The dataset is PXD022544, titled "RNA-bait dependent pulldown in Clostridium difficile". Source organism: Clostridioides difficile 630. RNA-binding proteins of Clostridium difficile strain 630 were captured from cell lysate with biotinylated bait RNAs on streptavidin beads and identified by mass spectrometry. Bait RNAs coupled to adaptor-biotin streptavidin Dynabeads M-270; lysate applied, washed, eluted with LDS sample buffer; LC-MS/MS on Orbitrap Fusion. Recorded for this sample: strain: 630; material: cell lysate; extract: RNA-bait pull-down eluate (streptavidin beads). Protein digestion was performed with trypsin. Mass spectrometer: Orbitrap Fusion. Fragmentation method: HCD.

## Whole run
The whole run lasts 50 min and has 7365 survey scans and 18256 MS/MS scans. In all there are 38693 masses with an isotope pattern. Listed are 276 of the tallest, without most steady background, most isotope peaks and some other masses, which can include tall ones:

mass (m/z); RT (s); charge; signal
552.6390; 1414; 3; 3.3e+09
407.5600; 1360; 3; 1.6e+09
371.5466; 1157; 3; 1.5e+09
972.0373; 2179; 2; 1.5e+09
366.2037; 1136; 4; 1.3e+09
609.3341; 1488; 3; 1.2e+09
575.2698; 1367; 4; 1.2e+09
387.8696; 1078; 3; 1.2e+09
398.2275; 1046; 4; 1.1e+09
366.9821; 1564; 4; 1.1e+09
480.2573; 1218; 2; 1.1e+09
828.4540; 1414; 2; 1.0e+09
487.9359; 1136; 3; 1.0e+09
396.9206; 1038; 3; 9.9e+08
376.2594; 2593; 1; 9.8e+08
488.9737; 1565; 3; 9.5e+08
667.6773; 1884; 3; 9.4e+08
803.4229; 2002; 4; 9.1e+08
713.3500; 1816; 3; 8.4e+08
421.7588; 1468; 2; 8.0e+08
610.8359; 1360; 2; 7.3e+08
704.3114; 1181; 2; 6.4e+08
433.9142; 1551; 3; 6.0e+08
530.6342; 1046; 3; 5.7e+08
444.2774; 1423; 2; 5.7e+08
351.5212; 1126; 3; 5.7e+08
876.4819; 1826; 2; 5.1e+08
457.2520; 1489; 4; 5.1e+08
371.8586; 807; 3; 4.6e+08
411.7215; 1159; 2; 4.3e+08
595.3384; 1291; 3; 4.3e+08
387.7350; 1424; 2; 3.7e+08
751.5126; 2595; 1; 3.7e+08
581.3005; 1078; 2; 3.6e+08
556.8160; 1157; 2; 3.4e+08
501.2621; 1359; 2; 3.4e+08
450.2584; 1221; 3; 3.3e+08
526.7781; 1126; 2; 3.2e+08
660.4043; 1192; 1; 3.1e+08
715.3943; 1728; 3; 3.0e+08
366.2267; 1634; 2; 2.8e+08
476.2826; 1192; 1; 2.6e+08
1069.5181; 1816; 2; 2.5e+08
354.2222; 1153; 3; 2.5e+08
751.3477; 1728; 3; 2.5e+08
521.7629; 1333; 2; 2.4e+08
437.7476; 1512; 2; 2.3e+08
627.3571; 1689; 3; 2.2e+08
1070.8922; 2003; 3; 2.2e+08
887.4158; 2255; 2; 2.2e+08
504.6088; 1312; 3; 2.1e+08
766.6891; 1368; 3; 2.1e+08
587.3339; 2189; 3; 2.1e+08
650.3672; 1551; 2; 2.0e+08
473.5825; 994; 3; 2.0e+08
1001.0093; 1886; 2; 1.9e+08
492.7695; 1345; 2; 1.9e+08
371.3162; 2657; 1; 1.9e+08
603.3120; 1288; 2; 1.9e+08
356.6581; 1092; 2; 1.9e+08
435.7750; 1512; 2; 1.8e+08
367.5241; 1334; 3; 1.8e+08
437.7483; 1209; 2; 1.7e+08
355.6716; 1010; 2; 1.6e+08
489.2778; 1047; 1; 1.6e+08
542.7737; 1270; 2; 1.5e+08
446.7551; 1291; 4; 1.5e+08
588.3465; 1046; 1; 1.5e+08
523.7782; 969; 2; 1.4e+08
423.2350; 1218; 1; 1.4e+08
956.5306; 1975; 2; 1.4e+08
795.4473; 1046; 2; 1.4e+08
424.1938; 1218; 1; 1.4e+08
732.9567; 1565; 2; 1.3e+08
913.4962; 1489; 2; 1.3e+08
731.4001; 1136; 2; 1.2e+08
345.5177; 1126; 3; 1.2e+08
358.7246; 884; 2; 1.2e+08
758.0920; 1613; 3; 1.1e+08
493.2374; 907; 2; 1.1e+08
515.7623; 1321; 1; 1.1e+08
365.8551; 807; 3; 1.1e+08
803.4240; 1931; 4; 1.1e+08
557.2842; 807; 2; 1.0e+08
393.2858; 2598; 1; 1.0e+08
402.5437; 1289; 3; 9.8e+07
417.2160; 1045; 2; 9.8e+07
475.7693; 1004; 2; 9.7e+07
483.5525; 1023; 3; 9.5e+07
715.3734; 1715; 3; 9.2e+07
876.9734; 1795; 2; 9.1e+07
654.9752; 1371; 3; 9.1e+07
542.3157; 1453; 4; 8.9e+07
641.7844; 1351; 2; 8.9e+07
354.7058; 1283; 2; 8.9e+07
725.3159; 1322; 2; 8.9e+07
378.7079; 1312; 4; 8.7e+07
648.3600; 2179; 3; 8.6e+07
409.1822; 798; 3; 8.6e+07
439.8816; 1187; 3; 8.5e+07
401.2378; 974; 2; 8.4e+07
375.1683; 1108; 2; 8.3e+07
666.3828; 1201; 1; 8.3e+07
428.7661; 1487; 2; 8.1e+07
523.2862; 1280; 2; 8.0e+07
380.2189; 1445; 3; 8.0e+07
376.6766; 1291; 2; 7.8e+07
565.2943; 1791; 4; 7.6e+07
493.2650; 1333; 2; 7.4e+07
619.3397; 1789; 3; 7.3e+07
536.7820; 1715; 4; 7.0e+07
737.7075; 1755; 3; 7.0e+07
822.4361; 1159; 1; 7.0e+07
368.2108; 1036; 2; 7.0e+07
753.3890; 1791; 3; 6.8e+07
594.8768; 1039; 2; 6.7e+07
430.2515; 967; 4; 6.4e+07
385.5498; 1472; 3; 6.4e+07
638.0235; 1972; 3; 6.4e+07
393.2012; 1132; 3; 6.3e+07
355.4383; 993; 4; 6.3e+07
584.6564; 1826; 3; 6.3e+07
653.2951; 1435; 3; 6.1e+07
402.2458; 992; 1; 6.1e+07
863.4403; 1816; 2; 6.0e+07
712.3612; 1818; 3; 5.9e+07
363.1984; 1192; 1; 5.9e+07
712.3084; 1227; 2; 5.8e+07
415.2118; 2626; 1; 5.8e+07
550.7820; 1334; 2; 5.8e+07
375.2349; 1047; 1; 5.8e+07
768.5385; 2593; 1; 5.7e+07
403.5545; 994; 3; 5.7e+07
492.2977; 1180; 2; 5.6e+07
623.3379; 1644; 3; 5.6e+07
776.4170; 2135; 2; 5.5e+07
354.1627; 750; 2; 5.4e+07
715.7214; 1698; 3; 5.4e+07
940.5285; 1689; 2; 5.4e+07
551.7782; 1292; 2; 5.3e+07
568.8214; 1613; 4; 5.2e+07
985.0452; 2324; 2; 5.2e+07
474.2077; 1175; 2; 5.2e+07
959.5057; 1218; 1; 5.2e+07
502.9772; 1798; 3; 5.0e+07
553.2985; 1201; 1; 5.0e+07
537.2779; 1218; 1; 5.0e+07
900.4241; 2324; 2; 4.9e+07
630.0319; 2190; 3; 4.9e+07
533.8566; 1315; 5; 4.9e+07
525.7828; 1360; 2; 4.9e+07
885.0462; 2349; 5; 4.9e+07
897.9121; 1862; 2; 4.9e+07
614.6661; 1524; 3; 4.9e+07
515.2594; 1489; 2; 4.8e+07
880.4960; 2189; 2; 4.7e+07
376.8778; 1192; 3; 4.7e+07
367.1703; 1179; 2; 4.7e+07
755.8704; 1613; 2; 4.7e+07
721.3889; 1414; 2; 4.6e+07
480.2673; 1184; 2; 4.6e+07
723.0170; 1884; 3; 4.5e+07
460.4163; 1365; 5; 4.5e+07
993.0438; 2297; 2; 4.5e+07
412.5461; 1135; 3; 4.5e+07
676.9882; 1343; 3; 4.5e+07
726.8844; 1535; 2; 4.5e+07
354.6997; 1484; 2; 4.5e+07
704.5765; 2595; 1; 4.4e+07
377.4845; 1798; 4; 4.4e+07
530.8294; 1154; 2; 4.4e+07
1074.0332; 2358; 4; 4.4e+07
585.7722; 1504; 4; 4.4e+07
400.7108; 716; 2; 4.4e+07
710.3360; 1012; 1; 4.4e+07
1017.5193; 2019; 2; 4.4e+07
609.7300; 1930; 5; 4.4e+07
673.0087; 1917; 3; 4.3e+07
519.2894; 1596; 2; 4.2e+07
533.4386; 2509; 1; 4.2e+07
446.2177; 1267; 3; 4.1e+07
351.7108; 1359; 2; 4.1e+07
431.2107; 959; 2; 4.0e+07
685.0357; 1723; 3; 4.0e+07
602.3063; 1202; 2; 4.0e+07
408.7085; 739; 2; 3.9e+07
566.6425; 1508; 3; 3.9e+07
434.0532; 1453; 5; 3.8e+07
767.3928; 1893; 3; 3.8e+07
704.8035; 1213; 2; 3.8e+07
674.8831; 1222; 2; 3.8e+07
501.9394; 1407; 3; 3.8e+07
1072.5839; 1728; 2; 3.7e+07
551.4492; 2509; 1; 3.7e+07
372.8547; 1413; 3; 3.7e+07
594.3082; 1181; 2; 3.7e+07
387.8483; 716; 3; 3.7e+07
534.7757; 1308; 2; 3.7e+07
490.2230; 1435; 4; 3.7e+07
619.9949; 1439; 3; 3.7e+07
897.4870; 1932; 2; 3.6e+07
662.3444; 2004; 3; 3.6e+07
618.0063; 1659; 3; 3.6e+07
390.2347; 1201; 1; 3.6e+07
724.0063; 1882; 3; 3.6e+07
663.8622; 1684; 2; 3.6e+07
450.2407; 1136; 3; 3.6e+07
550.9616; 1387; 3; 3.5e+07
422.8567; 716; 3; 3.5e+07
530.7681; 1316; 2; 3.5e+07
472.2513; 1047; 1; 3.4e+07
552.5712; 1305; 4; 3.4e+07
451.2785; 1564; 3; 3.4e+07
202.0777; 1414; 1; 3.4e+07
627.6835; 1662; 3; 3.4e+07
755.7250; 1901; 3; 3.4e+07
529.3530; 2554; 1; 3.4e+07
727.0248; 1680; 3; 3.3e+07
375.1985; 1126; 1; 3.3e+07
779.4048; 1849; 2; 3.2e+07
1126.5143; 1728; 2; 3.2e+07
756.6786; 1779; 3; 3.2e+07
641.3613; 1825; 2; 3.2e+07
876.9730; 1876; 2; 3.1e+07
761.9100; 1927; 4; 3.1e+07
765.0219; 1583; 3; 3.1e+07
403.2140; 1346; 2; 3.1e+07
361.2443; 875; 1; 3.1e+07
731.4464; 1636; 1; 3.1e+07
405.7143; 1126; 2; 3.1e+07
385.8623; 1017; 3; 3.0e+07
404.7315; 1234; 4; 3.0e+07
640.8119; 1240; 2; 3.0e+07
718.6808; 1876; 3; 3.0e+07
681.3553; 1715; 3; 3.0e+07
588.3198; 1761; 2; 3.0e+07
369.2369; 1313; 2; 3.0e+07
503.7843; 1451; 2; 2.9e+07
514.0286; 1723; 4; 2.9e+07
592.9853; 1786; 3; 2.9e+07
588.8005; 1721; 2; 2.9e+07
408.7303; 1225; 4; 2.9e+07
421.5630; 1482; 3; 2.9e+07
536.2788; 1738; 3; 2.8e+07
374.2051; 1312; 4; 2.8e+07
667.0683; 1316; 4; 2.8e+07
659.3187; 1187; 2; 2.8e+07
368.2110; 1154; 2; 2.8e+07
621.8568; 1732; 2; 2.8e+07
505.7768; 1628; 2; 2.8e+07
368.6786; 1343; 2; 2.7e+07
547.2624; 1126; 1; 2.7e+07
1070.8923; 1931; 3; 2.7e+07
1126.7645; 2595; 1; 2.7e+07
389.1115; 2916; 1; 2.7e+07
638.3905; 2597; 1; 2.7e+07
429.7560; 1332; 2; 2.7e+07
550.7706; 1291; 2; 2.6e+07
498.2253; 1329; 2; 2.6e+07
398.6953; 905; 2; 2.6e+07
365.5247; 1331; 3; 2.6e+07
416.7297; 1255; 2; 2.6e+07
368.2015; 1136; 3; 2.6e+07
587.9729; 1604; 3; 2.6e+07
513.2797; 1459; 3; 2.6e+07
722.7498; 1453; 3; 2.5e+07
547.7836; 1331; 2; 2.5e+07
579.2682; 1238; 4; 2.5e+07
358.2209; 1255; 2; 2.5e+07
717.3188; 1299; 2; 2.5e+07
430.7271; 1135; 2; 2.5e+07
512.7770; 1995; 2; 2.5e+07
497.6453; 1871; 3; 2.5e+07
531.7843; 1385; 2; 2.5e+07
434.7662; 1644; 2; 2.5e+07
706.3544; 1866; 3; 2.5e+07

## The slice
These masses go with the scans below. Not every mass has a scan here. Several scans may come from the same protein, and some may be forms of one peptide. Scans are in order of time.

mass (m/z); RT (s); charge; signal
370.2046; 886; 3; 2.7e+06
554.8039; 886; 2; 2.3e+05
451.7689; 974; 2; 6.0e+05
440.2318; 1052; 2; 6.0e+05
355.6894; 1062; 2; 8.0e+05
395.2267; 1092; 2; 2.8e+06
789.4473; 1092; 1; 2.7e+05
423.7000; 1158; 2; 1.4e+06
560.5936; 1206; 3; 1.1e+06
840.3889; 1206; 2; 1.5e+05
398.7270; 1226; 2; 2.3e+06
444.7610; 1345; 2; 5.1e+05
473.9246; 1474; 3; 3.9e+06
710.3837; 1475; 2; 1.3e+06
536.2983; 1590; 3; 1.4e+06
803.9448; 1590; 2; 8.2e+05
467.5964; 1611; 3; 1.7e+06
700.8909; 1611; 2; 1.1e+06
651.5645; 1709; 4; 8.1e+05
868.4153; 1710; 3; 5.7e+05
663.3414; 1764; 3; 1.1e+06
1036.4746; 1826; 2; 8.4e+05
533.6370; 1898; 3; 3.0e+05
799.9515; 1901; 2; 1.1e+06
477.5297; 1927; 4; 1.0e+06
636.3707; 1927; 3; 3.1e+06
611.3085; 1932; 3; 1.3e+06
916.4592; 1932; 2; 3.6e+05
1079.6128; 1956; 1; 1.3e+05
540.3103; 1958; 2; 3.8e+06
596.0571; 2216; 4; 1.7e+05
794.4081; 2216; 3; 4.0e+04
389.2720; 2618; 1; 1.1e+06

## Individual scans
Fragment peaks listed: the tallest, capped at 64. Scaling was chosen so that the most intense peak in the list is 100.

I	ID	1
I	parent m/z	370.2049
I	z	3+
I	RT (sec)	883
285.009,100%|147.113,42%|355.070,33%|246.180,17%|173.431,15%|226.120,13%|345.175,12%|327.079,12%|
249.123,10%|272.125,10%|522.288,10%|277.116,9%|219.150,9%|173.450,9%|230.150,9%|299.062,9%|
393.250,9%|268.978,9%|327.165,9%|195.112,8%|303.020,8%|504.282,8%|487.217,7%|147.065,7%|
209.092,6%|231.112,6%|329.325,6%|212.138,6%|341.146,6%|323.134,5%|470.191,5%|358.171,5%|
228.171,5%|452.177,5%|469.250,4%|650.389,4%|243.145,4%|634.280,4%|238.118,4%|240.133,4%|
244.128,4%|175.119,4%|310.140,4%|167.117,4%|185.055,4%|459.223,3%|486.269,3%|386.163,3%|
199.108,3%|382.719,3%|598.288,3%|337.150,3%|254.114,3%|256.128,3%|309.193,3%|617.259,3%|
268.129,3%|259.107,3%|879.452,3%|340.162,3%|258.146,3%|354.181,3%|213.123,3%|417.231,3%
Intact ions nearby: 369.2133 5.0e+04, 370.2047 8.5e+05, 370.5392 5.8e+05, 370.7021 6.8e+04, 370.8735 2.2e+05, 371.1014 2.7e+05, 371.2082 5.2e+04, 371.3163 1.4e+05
Peak identities: y1 147.113, y2 246.180, y3 393.250, y4 522.288, y5 650.389, y6++ 382.719, y7 879.452, y8++ 504.282, b2 230.150, b3 345.175, b4 459.223, y2-H2O 228.171, b2-H2O 212.138, b2-NH3 213.123, b3-H2O 327.165, internal-KDN 358.171, internal-KDNK 486.269, internal-DNKE 487.217
Best candidate: TKDNKEFVK
Match probability: 0.99

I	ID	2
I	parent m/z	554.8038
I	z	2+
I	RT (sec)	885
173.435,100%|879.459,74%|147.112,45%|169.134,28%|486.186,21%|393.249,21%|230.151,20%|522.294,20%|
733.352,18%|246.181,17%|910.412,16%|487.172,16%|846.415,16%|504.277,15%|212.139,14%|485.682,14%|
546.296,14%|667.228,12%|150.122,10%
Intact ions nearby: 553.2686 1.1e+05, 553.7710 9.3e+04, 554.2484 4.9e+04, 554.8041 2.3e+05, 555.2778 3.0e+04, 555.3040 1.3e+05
The same neutral mass as scan 1, in a different charge state and at about the same time. Shared peaks include scan 1's b2, y1, y2, y3, y4, y7 and y8++.
Peak identities: y1 147.112, y2 246.181, y3 393.249, y4 522.294, y7 879.459, y8++ 504.277, b2 230.151, b2-H2O 212.139, b7-NH3 846.415, p-NH3++ 546.296
Best candidate: TKDNKEFVK
Match probability: 0.99

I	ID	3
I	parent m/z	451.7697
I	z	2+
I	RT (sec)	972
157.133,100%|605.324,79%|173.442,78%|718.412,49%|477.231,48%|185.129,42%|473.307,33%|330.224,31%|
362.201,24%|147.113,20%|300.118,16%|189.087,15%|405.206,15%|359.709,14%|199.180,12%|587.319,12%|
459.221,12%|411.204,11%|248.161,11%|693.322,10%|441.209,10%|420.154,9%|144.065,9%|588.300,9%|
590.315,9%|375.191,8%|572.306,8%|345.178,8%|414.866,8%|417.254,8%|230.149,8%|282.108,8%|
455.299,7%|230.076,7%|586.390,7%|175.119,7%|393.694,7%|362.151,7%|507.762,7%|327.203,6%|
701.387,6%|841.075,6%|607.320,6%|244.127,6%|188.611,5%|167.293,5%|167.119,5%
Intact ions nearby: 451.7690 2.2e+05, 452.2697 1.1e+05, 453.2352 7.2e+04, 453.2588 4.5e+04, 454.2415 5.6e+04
Peak identities: y1 147.113, y2 248.161, y3 362.201, y4 477.231, y5 605.324, y6 718.412, y6++ 359.709, b2 185.129, y2-H2O 230.149, y3-NH3 345.178, y4-H2O 459.221, y5-H2O 587.319, y5-NH3 588.300, y6-NH3 701.387, b2-H2O 167.119, a2 157.133, internal-DN 230.076, internal-KD 244.127
Best candidate: ALIKDNTK
Match probability: 0.98

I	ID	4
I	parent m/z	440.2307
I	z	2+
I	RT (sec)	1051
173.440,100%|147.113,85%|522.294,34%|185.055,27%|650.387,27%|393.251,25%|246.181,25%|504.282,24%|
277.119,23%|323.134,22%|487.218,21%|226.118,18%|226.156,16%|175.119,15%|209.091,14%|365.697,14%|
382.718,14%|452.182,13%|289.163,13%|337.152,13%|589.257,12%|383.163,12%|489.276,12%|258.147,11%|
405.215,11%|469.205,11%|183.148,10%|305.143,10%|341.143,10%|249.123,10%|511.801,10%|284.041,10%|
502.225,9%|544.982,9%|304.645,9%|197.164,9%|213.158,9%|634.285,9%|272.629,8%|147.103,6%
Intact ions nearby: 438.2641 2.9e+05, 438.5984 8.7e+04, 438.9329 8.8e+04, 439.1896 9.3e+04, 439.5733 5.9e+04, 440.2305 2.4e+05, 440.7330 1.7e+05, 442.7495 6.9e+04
Against scan 1, the neutral mass is about 229.15 Da lighter. The peaks in common include that scan's y1, y2, y3, y4, y5 and y6++.
Peak identities: y1 147.113, y2 246.181, y3 393.251, y4 522.294, y5 650.387, y6++ 382.718, b4 487.218, b5 634.285, y4-H2O 504.282, b3-NH3 341.143, b4-H2O 469.205, internal-KEF 405.215
Best candidate: DNKEFVK
Match probability: 0.99

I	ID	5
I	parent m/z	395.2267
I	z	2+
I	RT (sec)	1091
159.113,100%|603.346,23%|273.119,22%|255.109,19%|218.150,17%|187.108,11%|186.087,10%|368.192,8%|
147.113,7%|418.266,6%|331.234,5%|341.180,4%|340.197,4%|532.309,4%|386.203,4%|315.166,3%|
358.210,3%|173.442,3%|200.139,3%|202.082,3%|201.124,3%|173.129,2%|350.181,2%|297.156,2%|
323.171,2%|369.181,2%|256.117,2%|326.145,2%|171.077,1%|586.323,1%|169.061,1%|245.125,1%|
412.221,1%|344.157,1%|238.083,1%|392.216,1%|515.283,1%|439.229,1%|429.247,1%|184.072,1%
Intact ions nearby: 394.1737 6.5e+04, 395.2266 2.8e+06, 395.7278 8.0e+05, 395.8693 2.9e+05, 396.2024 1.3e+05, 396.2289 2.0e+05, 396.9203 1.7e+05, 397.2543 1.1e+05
Peak identities: y1 147.113, y2 218.150, y3 331.234, y4 418.266, y5 532.309, y6 603.346, b2 187.108, y2-H2O 200.139, y2-NH3 201.124, y5-NH3 515.283, y6-NH3 586.323, a2 159.113, internal-NS-H2O 184.072, internal-AN 186.087, internal-NS 202.082, internal-ANS-H2O 255.109, internal-ANS 273.119, internal-NSI-H2O 297.156, internal-NSI 315.166, internal-ANSI 386.203
Best candidate: SVANSIAK
Match probability: 0.99

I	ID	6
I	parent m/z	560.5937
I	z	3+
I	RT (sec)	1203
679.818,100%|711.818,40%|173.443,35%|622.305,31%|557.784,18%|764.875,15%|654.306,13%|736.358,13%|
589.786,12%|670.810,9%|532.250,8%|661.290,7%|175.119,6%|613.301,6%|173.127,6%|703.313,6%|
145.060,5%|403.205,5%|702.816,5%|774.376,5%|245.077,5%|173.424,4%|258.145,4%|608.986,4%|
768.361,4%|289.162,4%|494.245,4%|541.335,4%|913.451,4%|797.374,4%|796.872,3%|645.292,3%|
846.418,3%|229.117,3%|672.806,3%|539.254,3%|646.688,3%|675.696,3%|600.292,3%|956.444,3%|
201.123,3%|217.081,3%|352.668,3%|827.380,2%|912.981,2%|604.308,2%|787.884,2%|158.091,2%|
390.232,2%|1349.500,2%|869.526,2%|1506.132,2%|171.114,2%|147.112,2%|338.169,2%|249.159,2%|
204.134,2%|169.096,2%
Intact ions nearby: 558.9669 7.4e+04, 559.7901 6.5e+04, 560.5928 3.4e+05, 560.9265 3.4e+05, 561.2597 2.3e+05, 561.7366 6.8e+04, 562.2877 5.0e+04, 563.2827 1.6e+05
Peak identities: y1 175.119, y2 289.162, y3 403.205, y4 532.250, y5 661.290, y6 774.376, y9++ 589.786, y10++ 654.306, y11++ 711.818, y12++ 768.361, y13++ 796.872, b2 145.060, b3 258.145, y1-NH3 158.091, y7-NH3 913.451, y9-CH4SO++ 557.784, y10-CH4SO++ 622.305, y11-CH4SO++ 679.818, y11-H2O++ 702.816, y12-CH4SO++ 736.358, y13-CH4SO++ 764.875, y11-H2O++ M+1 703.313, y13++ M+1 797.374
Best candidate: SGIDETM(+15.99)RIEENNR
Match probability: 0.99

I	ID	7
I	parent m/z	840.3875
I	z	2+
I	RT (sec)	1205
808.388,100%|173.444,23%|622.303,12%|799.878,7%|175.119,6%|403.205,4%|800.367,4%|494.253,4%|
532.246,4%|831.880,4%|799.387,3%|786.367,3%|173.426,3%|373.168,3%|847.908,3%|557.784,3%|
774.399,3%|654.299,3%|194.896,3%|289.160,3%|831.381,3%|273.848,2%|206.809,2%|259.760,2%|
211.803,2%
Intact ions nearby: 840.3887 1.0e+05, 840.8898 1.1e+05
Same neutral mass as scan 6, at another charge and at about the same time. The peaks in common include that scan's y1, y2, y3, y4 and y10++.
Peak identities: y1 175.119, y2 289.160, y3 403.205, y4 532.246, y10++ 654.299, b4 373.168, y10-CH4SO++ 622.303, p-CH4SO++ 808.388, p-H2O++ 831.381, p-NH3++ 831.880
Best candidate: SGIDETM(+15.99)RIEENNR
Match probability: 0.90

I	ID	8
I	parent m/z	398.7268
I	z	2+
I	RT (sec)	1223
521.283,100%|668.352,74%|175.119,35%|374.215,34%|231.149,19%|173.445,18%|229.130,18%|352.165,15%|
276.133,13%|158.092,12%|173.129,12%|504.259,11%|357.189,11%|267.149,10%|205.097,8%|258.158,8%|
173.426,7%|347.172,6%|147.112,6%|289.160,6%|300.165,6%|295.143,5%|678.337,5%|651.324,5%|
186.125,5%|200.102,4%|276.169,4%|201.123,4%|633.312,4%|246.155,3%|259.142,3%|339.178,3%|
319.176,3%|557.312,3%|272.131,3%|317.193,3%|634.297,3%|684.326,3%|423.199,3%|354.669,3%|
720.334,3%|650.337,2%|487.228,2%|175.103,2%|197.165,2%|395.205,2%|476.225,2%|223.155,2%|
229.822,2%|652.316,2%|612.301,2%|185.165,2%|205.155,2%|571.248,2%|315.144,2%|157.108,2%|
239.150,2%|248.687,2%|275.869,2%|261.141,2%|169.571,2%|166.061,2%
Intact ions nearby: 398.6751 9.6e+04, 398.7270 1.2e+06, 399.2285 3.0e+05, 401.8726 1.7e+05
Peak identities: y1 175.119, y2 246.155, y3 317.193, y4 374.215, y5 521.283, y6 668.352, b2 276.169, y1-H2O 157.108, y1-NH3 158.092, y2-NH3 229.130, y3-NH3 300.165, y4-NH3 357.189, y5-NH3 504.259, y6-NH3 651.324, b2-H2O 258.158, b2-NH3 259.142, b5-H2O++ 267.149, internal-GAA 200.102, internal-FG 205.097, internal-FGA 276.133, internal-FF 295.143, internal-FGAA 347.172, internal-FFG 352.165, internal-FFGA 423.199
Best candidate: KFFGAAR
Match probability: 0.99

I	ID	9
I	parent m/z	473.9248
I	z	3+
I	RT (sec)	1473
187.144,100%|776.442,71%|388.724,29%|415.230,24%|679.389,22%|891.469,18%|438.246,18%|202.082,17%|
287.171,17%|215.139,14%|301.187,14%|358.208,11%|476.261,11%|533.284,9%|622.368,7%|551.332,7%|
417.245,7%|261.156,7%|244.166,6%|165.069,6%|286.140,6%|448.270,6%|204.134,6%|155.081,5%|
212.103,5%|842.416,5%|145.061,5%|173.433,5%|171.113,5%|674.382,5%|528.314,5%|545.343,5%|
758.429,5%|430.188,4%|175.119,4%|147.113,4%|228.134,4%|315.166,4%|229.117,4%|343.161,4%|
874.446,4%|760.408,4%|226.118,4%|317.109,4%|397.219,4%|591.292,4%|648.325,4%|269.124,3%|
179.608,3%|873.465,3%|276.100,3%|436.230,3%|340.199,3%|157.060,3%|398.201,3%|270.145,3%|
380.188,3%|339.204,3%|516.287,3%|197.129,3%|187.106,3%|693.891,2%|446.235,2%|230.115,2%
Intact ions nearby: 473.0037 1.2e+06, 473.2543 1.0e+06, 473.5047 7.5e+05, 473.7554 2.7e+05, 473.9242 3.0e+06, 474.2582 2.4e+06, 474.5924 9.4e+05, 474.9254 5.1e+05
Peak identities: y1 147.113, y2 244.166, y3 301.187, y4 438.246, y5 551.332, y6 622.368, y7 679.389, y7++ 340.199, y8 776.442, y8++ 388.724, y9 891.469, y9++ 446.235, b2 215.139, y9-H2O 873.465, y9-NH3 874.446, b2-H2O 197.129, b5-H2O 398.201, a2 187.144, internal-SG 145.061, internal-PG 155.081, internal-GI 171.113, internal-SGG 202.082, internal-PGA 226.118, internal-GGI 228.134, internal-ID 229.117, internal-GID 286.140, internal-LSGG 315.166, internal-PGAL 339.204, internal-GGID 343.161, internal-PGALH 476.261, internal-PGALHG 533.284
Best candidate: TLSGGIDPGALHGPK
Match probability: 0.99

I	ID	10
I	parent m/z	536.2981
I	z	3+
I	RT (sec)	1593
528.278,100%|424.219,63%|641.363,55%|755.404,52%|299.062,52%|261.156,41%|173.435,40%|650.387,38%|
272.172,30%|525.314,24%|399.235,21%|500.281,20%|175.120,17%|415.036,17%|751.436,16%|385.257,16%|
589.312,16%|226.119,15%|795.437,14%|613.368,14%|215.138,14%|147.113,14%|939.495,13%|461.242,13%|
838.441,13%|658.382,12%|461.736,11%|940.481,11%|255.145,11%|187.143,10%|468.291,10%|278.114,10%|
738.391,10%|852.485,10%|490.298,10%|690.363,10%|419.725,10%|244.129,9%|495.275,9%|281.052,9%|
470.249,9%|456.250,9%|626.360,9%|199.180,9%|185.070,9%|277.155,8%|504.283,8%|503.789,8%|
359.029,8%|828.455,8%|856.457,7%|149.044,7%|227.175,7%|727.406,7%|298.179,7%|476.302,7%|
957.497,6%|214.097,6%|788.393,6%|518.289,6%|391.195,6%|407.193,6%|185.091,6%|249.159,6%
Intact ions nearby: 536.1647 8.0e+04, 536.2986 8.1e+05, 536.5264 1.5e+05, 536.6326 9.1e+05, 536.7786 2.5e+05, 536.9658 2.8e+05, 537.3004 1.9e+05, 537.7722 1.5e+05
Peak identities: y1 147.113, y2 261.156, y3 424.219, y5 650.387, y6 751.436, y7 852.485, b3 399.235, b4 528.278, b5 641.363, b6 755.404, b7 856.457, b8 957.497, y2-NH3 244.129, y3-NH3 407.193, b7-H2O 838.441, b7-H2O++ 419.725, b8-H2O 939.495, b8-NH3 940.481, b8-H2O++ 470.249, a4 500.281, a5 613.368, a6 727.406, a7 828.455, internal-TI-CO 187.143, internal-II-CO 199.180, internal-TI 215.138, internal-II 227.175, internal-IY-CO 249.159, internal-IY 277.155, internal-YN 278.114, internal-IYN 391.195, internal-IIYN 504.283
Best candidate: RLEELNTTIIYNK
Match probability: 0.99

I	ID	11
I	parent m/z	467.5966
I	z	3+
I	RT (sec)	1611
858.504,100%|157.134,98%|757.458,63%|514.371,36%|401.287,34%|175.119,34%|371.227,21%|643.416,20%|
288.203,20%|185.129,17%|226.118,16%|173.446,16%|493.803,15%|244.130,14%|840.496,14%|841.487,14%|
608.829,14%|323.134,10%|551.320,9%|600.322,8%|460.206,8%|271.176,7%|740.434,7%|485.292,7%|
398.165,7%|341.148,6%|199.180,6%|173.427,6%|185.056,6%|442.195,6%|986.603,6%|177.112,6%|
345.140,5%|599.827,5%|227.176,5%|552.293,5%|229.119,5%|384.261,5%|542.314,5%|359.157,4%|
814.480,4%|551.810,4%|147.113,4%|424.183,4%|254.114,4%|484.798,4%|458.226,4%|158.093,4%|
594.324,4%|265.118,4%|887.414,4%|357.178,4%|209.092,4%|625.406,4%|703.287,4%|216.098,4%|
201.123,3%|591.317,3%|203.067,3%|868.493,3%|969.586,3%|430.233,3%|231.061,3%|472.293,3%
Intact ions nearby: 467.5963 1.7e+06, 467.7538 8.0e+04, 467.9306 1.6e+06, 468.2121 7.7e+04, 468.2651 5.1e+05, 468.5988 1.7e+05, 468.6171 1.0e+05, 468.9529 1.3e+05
Peak identities: y1 175.119, y2 288.203, y3 401.287, y4 514.371, y5 643.416, y6 757.458, y7 858.504, y8 986.603, y8++ 493.803, y9++ 551.320, y10++ 608.829, b2 185.129, b8 887.414, y1-NH3 158.093, y2-NH3 271.176, y3-NH3 384.261, y5-H2O 625.406, y6-NH3 740.434, y7-H2O 840.496, y7-NH3 841.487, y8-H2O++ 484.798, y8-NH3++ 485.292, y9-H2O++ 542.314, y10-H2O++ 599.827, y10-NH3++ 600.322, a2 157.134, internal-LL-CO 199.180, internal-LD-CO 201.123, internal-DD-CO 203.067, internal-TN 216.098, internal-LL 227.176, internal-LD 229.119, internal-DD 231.061, internal-DK 244.130, internal-TNE 345.140, internal-NEL 357.178, internal-DDK 359.157, internal-TNEL 458.226, internal-DDKT 460.206
Best candidate: ALDDKTNELLLR
Match probability: 0.99

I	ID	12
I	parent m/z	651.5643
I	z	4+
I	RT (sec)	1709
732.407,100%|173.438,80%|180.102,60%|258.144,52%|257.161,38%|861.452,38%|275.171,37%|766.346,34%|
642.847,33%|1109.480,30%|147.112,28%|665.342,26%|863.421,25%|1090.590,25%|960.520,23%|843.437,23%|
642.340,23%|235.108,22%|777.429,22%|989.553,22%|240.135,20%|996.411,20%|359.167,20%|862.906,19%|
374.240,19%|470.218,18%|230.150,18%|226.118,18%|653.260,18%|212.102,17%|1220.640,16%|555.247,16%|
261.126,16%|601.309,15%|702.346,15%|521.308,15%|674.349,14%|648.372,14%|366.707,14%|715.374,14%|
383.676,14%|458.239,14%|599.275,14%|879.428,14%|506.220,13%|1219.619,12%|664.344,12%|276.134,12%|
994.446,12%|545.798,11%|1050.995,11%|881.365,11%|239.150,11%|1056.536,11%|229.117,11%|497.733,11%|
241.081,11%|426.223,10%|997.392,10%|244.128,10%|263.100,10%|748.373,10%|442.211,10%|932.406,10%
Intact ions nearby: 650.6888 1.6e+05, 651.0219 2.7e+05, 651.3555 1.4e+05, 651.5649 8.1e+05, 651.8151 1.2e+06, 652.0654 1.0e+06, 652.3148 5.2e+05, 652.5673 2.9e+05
Peak identities: y1 147.112, y2 275.171, y3 374.240, y4 521.308, y6 732.407, y6++ 366.707, y7 861.452, y8 989.553, y9 1090.590, y9++ 545.798, y10 1219.619, y11++ 674.349, y14++ 862.906, b2 261.126, b6 766.346, b6++ 383.676, b7 879.428, b8 994.446, b8++ 497.733, b9 1109.480, b9++ 555.247, y2-H2O 257.161, y2-NH3 258.144, y6-NH3 715.374, y7-H2O 843.437, y10-H2O++ 601.309, y11-H2O++ 665.342, b6-CH4SO 702.346, internal-PN 212.102, internal-DL 229.117, internal-TK 230.150, internal-DK 244.128, internal-FQ 276.134, internal-PNFV 458.239
Best candidate: IM(+15.99)DKFDLDDFQETKEPNFVQK
Match probability: 0.99

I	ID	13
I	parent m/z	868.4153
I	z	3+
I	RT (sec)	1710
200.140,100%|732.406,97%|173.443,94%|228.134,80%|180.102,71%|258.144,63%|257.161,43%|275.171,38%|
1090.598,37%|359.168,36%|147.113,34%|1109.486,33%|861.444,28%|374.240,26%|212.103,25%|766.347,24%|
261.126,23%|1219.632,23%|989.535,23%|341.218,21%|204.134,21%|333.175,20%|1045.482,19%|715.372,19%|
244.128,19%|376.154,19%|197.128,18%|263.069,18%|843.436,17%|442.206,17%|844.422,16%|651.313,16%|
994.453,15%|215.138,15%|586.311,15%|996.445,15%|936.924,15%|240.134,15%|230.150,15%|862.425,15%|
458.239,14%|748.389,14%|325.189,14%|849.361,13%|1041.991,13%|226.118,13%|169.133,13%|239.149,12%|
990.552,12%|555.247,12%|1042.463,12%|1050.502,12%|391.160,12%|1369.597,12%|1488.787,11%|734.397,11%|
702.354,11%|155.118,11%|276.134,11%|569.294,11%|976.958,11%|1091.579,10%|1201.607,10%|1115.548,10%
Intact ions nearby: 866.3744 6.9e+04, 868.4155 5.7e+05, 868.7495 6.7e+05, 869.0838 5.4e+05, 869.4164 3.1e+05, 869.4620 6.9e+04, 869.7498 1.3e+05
The same neutral mass as scan 12, at another charge and at about the same time. Shared peaks include that scan's y1, y2, y3, y6, y7, y8, y9 and y10.
Peak identities: y1 147.113, y2 275.171, y3 374.240, y6 732.406, y7 861.444, y8 989.535, y9 1090.598, y10 1219.632, y16++ 976.958, y17++ 1050.502, b2 261.126, b3 376.154, b5 651.313, b6 766.347, b8 994.453, b9 1109.486, b9++ 555.247, y2-H2O 257.161, y2-NH3 258.144, y6-NH3 715.372, y7-H2O 843.436, y7-NH3 844.422, y10-H2O 1201.607, y17-NH3++ 1041.991, b2-CH4SO 197.128, b9-CH4SO 1045.482, p-H2O+++ 862.425, internal-VQ-CO 200.140, internal-PN 212.103, internal-VQ 228.134, internal-TK 230.150, internal-DK 244.128, internal-M(+15.99)D 263.069, internal-FQ 276.134, internal-DFQ 391.160, internal-PNFV 458.239
Best candidate: IM(+15.99)DKFDLDDFQETKEPNFVQK
Match probability: 0.99

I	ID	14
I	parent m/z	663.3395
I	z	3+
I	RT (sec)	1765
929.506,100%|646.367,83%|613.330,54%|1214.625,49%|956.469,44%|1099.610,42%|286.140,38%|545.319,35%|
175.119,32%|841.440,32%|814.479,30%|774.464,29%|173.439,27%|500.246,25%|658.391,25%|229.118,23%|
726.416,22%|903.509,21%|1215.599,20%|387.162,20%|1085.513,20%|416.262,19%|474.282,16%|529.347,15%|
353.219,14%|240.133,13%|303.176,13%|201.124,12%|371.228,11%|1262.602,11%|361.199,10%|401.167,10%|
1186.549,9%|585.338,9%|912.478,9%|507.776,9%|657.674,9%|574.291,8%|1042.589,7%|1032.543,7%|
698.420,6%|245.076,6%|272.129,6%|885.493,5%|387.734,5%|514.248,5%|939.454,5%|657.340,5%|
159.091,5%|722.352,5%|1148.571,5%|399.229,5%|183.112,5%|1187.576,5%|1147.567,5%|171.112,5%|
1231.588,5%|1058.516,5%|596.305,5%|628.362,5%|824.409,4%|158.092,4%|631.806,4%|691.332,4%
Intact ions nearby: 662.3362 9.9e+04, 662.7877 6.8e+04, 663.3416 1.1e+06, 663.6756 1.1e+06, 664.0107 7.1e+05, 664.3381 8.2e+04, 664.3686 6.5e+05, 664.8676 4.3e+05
Peak identities: y1 175.119, y2 361.199, y3 474.282, y4 545.319, y5 646.367, y6 774.464, y6++ 387.734, y7 903.509, y8 1032.543, y9 1147.567, y9++ 574.291, y10 1262.602, y10++ 631.806, b3 387.162, b4 500.246, b5 613.330, b6 726.416, b7 841.440, b8 956.469, b9 1085.513, b12++ 722.352, y1-NH3 158.092, y5-H2O 628.362, y7-H2O 885.493, y8-H2O++ 507.776, b5-NH3 596.305, b7-NH3 824.409, a5 585.338, a6 698.420, p-H2O+++ 657.340, internal-DL-CO 201.124, internal-DL 229.118, internal-DE 245.076, W immonium 159.091, p-H2O+++ M+1 657.674, y9 M+1 1148.571
Best candidate: RDDLLLDDEEKTALWR
Match probability: 0.99

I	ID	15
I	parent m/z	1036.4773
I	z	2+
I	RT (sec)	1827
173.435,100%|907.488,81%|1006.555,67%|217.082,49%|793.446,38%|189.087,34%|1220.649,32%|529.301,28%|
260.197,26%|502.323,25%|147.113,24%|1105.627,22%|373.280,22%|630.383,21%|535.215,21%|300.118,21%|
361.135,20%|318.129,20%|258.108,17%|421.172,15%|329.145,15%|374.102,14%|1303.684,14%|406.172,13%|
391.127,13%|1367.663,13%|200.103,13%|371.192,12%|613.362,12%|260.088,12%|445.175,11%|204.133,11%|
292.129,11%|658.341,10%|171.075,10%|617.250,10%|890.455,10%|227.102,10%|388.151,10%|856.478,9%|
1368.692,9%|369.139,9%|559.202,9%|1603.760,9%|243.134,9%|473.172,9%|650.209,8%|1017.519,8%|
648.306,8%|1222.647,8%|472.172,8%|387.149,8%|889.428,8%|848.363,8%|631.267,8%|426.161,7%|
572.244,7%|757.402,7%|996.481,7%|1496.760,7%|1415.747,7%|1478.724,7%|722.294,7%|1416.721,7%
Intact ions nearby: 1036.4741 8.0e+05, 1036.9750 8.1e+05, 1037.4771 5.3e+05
Peak identities: y1 147.113, y2 260.197, y3 373.280, y4 502.323, y5 630.383, y6 793.446, y7 907.488, y8 1006.555, y9 1105.627, y10 1220.649, b2 217.082, b3 318.129, y7-NH3 890.455, y11-CH4SO 1303.684, y12-NH3 1478.724, b3-H2O 300.118, b4-H2O 387.149, b6-H2O 559.202, a2 189.087, internal-EL 243.134, internal-QE 258.108, internal-SGD 260.088, internal-YQ 292.129, internal-TSGD 361.135, internal-QEL 371.192, internal-DQM(+15.99) 391.127, internal-NYQ 406.172, internal-YQE 421.172, internal-NYQE 535.215
Best candidate: SETSGDQM(+15.99)DVVNYQELLK
Match probability: 0.99

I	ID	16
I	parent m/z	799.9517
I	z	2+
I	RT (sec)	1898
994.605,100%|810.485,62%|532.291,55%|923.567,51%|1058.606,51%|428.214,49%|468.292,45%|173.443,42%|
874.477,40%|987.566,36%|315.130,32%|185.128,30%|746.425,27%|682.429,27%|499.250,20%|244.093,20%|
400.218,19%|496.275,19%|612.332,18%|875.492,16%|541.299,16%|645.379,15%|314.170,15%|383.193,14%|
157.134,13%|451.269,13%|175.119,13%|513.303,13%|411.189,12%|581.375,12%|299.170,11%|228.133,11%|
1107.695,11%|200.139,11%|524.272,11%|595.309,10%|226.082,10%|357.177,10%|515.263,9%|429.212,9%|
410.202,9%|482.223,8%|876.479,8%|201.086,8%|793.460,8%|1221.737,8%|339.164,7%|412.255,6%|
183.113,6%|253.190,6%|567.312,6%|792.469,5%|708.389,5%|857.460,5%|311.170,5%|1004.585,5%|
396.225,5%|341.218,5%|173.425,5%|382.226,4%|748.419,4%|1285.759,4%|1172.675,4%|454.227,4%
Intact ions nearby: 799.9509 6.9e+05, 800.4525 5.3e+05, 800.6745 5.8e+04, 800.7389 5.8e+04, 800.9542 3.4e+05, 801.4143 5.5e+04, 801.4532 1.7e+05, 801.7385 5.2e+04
Peak identities: y1 175.119, y4 532.291, y5 645.379, y6 746.425, y7 874.477, y8 987.566, y9 1058.606, b2 185.128, b3 314.170, b4 428.214, b5 541.299, b6 612.332, y4-CH4SO 468.292, y4-NH3 515.263, y5-CH4SO 581.375, y6-CH4SO 682.429, y7-CH4SO 810.485, y7-NH3 857.460, y8-CH4SO 923.567, y9-CH4SO 994.605, y10-CH4SO 1107.695, y11-CH4SO 1221.737, b4-H2O 410.202, b4-NH3 411.189, b5-NH3 524.272, b6-NH3 595.309, b7-NH3 708.389, a2 157.134, a4 400.218, a5 513.303, internal-NIA 299.170, internal-AEN 315.130, internal-ENI-H2O 339.164, internal-ENI 357.177, internal-NIAI 412.255
Best candidate: IAENIAIQTIPM(+15.99)LR
Match probability: 0.99

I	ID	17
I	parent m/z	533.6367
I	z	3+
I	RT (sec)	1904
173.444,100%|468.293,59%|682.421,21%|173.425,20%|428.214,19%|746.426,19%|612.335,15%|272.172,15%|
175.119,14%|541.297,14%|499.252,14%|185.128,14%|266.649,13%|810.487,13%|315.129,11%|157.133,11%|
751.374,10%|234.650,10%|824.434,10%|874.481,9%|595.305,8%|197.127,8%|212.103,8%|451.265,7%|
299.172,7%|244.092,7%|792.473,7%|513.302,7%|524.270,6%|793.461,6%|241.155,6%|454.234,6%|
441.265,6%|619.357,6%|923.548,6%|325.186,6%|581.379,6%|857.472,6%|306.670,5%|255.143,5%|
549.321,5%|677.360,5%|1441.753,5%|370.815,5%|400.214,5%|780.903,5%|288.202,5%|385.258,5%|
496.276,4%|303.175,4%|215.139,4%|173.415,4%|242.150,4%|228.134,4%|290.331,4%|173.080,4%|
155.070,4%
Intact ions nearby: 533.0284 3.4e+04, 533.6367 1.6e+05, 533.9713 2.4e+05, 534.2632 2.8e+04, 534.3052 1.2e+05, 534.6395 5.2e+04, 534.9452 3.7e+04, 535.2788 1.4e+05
Same neutral mass as scan 16, in a different charge state and at about the same time. Recurring here: that scan's b2, b4, b5, b6, y1, y6 and y7.
Peak identities: y1 175.119, y2 288.202, y4++ 266.649, y6 746.426, y7 874.481, b2 185.128, b4 428.214, b5 541.297, b6 612.335, y4-CH4SO 468.293, y4-CH4SO++ 234.650, y5-CH4SO 581.379, y6-CH4SO 682.421, y7-CH4SO 810.487, b5-NH3 524.270, b6-NH3 595.305, a2 157.133, a5 513.302, internal-NIA 299.172, internal-AEN 315.129
Best candidate: IAENIAIQTIPM(+15.99)LR
Match probability: 0.99

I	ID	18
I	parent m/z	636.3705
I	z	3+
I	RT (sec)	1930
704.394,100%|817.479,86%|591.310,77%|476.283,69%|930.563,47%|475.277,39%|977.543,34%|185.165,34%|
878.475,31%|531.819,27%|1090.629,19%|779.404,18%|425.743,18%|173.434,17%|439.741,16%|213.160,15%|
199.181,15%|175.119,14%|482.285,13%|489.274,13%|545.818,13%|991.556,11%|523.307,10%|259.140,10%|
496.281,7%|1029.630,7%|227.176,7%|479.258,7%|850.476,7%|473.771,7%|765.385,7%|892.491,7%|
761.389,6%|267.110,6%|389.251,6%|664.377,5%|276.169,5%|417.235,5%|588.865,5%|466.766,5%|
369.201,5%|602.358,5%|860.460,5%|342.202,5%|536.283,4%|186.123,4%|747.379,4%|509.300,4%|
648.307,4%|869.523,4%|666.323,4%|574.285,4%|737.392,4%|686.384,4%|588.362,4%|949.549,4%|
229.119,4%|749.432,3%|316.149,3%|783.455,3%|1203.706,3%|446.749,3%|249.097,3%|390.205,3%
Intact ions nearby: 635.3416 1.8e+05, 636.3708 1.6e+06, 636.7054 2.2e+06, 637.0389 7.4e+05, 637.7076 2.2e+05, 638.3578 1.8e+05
Peak identities: y1 175.119, y2 276.169, y3 389.251, y4 476.283, y5 591.310, y6 704.394, y7 817.479, y8 930.563, y9 1029.630, y14++ 783.455, b2 213.160, b3 342.202, b4 479.258, b5 536.283, b6 664.377, b7 779.404, b7++ 390.205, b8 878.475, b8++ 439.741, b9 977.543, b9++ 489.274, b10 1090.629, b10++ 545.818, b11 1203.706, b11++ 602.358, y2-NH3 259.140, y3-H2O++ 186.123, y5-NH3 574.285, y6-H2O 686.384, b7-H2O 761.389, b8-H2O 860.460, a2 185.165, a8 850.476, a9 949.549, internal-IL-CO 199.181, internal-IL 227.176, internal-VE 229.119, internal-EH-H2O 249.097, internal-EH 267.110, internal-LDS 316.149
Best candidate: LVEHGKDVVILLDSITR
Match probability: 0.99

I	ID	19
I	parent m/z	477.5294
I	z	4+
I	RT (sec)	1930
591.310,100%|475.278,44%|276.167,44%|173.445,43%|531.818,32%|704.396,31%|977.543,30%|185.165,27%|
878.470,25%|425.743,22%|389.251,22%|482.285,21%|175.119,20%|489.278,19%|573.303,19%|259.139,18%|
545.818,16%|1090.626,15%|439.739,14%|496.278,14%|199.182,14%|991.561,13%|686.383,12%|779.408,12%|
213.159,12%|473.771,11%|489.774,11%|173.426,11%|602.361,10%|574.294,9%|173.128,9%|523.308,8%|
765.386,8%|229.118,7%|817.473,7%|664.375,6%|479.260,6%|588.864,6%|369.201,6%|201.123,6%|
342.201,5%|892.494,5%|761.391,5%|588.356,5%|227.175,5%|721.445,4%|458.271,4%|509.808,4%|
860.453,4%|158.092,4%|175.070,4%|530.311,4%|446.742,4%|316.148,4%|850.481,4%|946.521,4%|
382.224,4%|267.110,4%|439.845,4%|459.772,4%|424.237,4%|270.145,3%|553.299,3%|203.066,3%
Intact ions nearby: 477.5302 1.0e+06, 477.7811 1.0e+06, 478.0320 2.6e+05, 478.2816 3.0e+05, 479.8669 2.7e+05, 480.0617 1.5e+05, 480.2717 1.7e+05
Same neutral mass as scan 18, in a different charge state and at about the same time. The peaks in common include scan 18's b10++, b11++, y1, y2, y3, y5, y6 and y7.
Peak identities: y1 175.119, y2 276.167, y3 389.251, y5 591.310, y6 704.396, y7 817.473, b2 213.159, b3 342.201, b4 479.260, b6 664.375, b7 779.408, b8 878.470, b8++ 439.739, b9 977.543, b9++ 489.278, b10 1090.626, b10++ 545.818, b11++ 602.361, y1-NH3 158.092, y2-NH3 259.139, y4-H2O 458.271, y5-H2O 573.303, y5-NH3 574.294, y6-H2O 686.383, b7-H2O 761.391, b8-H2O 860.453, a2 185.165, a8 850.481, internal-SI-CO 173.128, internal-DS-CO 175.070, internal-IL-CO 199.182, internal-SI 201.123, internal-DS 203.066, internal-IL 227.175, internal-VE 229.118, internal-EH 267.110, internal-LDS 316.148
Best candidate: LVEHGKDVVILLDSITR
Match probability: 0.99

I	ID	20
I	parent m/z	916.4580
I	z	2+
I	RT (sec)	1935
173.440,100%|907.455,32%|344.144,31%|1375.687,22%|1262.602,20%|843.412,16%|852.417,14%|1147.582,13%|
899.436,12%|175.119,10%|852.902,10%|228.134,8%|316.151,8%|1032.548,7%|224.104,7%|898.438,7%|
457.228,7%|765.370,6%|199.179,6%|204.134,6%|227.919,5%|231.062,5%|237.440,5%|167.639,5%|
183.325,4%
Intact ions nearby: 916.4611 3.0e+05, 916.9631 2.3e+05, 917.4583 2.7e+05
Relative to scan 14, the neutral mass is about 156.10 Da lighter. Recurring here: scan 14's y1, y8, y9 and y10. Shifted by that mass: scan 14's b3 to 231.062 (b2 here), b4 to 344.144 (b3 here), b5 to 457.228 (b4 here).
Peak identities: y1 175.119, y8 1032.548, y9 1147.582, y10 1262.602, y11 1375.687, b2 231.062, b3 344.144, b4 457.228, a3 316.151, p-H2O++ 907.455
Best candidate: DDLLLDDEEKTALWR
Match probability: 0.99

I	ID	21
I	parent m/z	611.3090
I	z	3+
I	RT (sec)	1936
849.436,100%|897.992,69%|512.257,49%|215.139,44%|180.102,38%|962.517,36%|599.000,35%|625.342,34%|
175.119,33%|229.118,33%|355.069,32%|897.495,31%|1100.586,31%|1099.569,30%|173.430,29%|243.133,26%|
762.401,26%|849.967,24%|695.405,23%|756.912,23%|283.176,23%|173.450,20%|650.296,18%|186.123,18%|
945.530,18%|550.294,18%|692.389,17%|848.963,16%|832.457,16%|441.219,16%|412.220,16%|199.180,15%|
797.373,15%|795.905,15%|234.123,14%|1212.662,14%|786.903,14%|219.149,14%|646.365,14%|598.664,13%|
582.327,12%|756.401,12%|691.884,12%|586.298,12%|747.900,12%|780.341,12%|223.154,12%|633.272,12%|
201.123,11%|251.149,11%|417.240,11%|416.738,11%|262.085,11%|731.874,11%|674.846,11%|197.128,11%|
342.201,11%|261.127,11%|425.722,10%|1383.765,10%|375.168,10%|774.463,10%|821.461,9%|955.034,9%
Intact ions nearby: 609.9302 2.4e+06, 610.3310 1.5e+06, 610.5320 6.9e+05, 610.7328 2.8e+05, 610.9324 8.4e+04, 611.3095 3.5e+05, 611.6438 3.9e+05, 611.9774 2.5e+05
Against scan 14, this peptide measures about 156.09 Da lighter. The peaks in common include that scan's y1, y5 and y6.
Peak identities: y1 175.119, y5 646.365, y6 774.463
Best candidate: DDLLLDDEEKTALWR
Match probability: 0.60
Probably co-isolated: IM(+15.99)NFGAFVEILPGKEGLLHISHIAHER [z=5] - b2 261.127, b3 375.168, y3 441.219, y4 512.257, y5 625.342, b6 650.296, y6 762.401, y7 849.436, y8 962.517, y9 1099.569, y10 1212.662

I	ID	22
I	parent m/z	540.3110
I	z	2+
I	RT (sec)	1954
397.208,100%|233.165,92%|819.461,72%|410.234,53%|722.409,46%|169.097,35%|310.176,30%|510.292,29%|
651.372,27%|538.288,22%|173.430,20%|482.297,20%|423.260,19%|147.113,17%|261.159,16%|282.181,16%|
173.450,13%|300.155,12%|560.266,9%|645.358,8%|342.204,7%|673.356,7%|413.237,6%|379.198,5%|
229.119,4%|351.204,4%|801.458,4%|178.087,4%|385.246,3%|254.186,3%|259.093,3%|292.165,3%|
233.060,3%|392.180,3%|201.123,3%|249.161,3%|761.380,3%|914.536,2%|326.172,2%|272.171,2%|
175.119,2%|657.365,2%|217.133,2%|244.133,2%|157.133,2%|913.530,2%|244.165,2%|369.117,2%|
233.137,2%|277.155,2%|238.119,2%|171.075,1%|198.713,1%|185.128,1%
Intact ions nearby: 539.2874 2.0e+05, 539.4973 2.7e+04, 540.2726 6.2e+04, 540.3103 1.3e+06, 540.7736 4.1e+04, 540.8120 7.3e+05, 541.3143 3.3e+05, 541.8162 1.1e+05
Peak identities: y1 147.113, y2 310.176, y3 423.260, y4 538.288, y5 651.372, y6 722.409, y7 819.461, y7++ 410.234, b2 261.159, b6 657.365, y2-H2O 292.165, y7-H2O 801.458, a2 233.165, internal-AI-CO 157.133, internal-PA 169.097, internal-AI 185.128, internal-ID-CO 201.123, internal-ID 229.119, internal-IY-CO 249.161, internal-IY 277.155, internal-PAI 282.181, internal-AID 300.155, internal-IDI 342.204, internal-DIY 392.180, internal-PAID 397.208, internal-AIDI 413.237, internal-PAIDI 510.292, internal-PAIDIY 673.356
Best candidate: IFPAIDIYK
Match probability: 0.99

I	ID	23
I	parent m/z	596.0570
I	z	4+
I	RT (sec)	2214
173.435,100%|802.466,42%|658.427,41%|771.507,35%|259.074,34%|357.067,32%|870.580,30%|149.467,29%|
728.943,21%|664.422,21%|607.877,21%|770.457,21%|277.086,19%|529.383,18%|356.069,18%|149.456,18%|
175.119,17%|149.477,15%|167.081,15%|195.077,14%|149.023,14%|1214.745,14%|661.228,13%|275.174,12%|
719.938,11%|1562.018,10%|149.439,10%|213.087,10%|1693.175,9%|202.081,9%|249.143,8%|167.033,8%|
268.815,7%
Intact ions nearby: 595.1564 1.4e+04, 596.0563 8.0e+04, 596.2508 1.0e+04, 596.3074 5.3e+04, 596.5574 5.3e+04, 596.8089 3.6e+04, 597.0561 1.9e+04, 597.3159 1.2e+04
Peak identities: y1 175.119, y4 529.383, y5 658.427, y6 771.507, y7 870.580, y10 1214.745, y10++ 607.877, y11++ 664.422, y12++ 728.943, y13++ 802.466, b2 277.086, y12-H2O++ 719.938, y13-CH4SO++ 770.457, b2-CH4SO 213.087, b2-H2O 259.074, b6-H2O 661.228, internal-SN 202.081
Best candidate: EM(+15.99)SNNSVM(+15.99)EITDKVIELIKR
Match probability: 0.99

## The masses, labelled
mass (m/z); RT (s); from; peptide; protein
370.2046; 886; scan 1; TKDNKEFVK; rho
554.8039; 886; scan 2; TKDNKEFVK; rho
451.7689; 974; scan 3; ALIKDNTK; Tellurite associated resistance protein (Q186J3)
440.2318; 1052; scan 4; DNKEFVK; rho
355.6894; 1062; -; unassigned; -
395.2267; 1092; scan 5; SVANSIAK; rho
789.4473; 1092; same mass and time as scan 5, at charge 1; SVANSIAK; rho
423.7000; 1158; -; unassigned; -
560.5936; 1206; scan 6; SGIDETM(+15.99)RIEENNR; Tellurite associated resistance protein (Q186J3)
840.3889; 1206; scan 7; SGIDETM(+15.99)RIEENNR; Tellurite associated resistance protein (Q186J3)
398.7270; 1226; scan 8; KFFGAAR; rho
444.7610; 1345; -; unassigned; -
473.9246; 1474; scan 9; TLSGGIDPGALHGPK; rho
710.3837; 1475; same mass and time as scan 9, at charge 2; TLSGGIDPGALHGPK; rho
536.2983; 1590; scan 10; RLEELNTTIIYNK; Tellurite associated resistance protein (Q186J3)
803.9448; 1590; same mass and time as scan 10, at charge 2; RLEELNTTIIYNK; Tellurite associated resistance protein (Q186J3)
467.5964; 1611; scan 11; ALDDKTNELLLR; Tellurite associated resistance protein (Q186J3)
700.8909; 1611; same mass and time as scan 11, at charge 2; ALDDKTNELLLR; Tellurite associated resistance protein (Q186J3)
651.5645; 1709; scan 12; IM(+15.99)DKFDLDDFQETKEPNFVQK; Tellurite associated resistance protein (Q186J3)
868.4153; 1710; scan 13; IM(+15.99)DKFDLDDFQETKEPNFVQK; Tellurite associated resistance protein (Q186J3)
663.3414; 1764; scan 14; RDDLLLDDEEKTALWR; rho
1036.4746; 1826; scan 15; SETSGDQM(+15.99)DVVNYQELLK; Tellurite associated resistance protein (Q186J3)
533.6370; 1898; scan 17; IAENIAIQTIPM(+15.99)LR; Tellurite associated resistance protein (Q186J3)
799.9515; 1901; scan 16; IAENIAIQTIPM(+15.99)LR; Tellurite associated resistance protein (Q186J3)
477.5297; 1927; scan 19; LVEHGKDVVILLDSITR; rho
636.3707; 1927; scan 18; LVEHGKDVVILLDSITR; rho
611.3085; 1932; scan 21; DDLLLDDEEKTALWR (uncertain); rho, if the peptide is right
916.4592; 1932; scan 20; DDLLLDDEEKTALWR; rho
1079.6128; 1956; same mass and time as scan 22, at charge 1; IFPAIDIYK; rho
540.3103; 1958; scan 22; IFPAIDIYK; rho
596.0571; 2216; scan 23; EM(+15.99)SNNSVM(+15.99)EITDKVIELIKR; rho
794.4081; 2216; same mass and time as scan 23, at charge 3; EM(+15.99)SNNSVM(+15.99)EITDKVIELIKR; rho
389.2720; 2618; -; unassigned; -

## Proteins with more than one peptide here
- Scans 1, 2, 4, 5, 8, 9, 14, 18, 19, 20, 22 and 23: 10 peptides of Transcription termination factor Rho (rho, Q180Y6). These scans cover residues 300-307, 363-379, 394-415, 464-472, 477-492 and 496-524 of its 529 residues. Scan 21 may belong here too.
- Scans 3, 6, 7, 10, 11, 12, 13, 15, 16 and 17: 7 peptides of Tellurite associated resistance protein (CD630_16390, Q186J3). These scans cover residues 104-124, 208-225, 239-252, 298-309 and 344-378 of its 378 residues.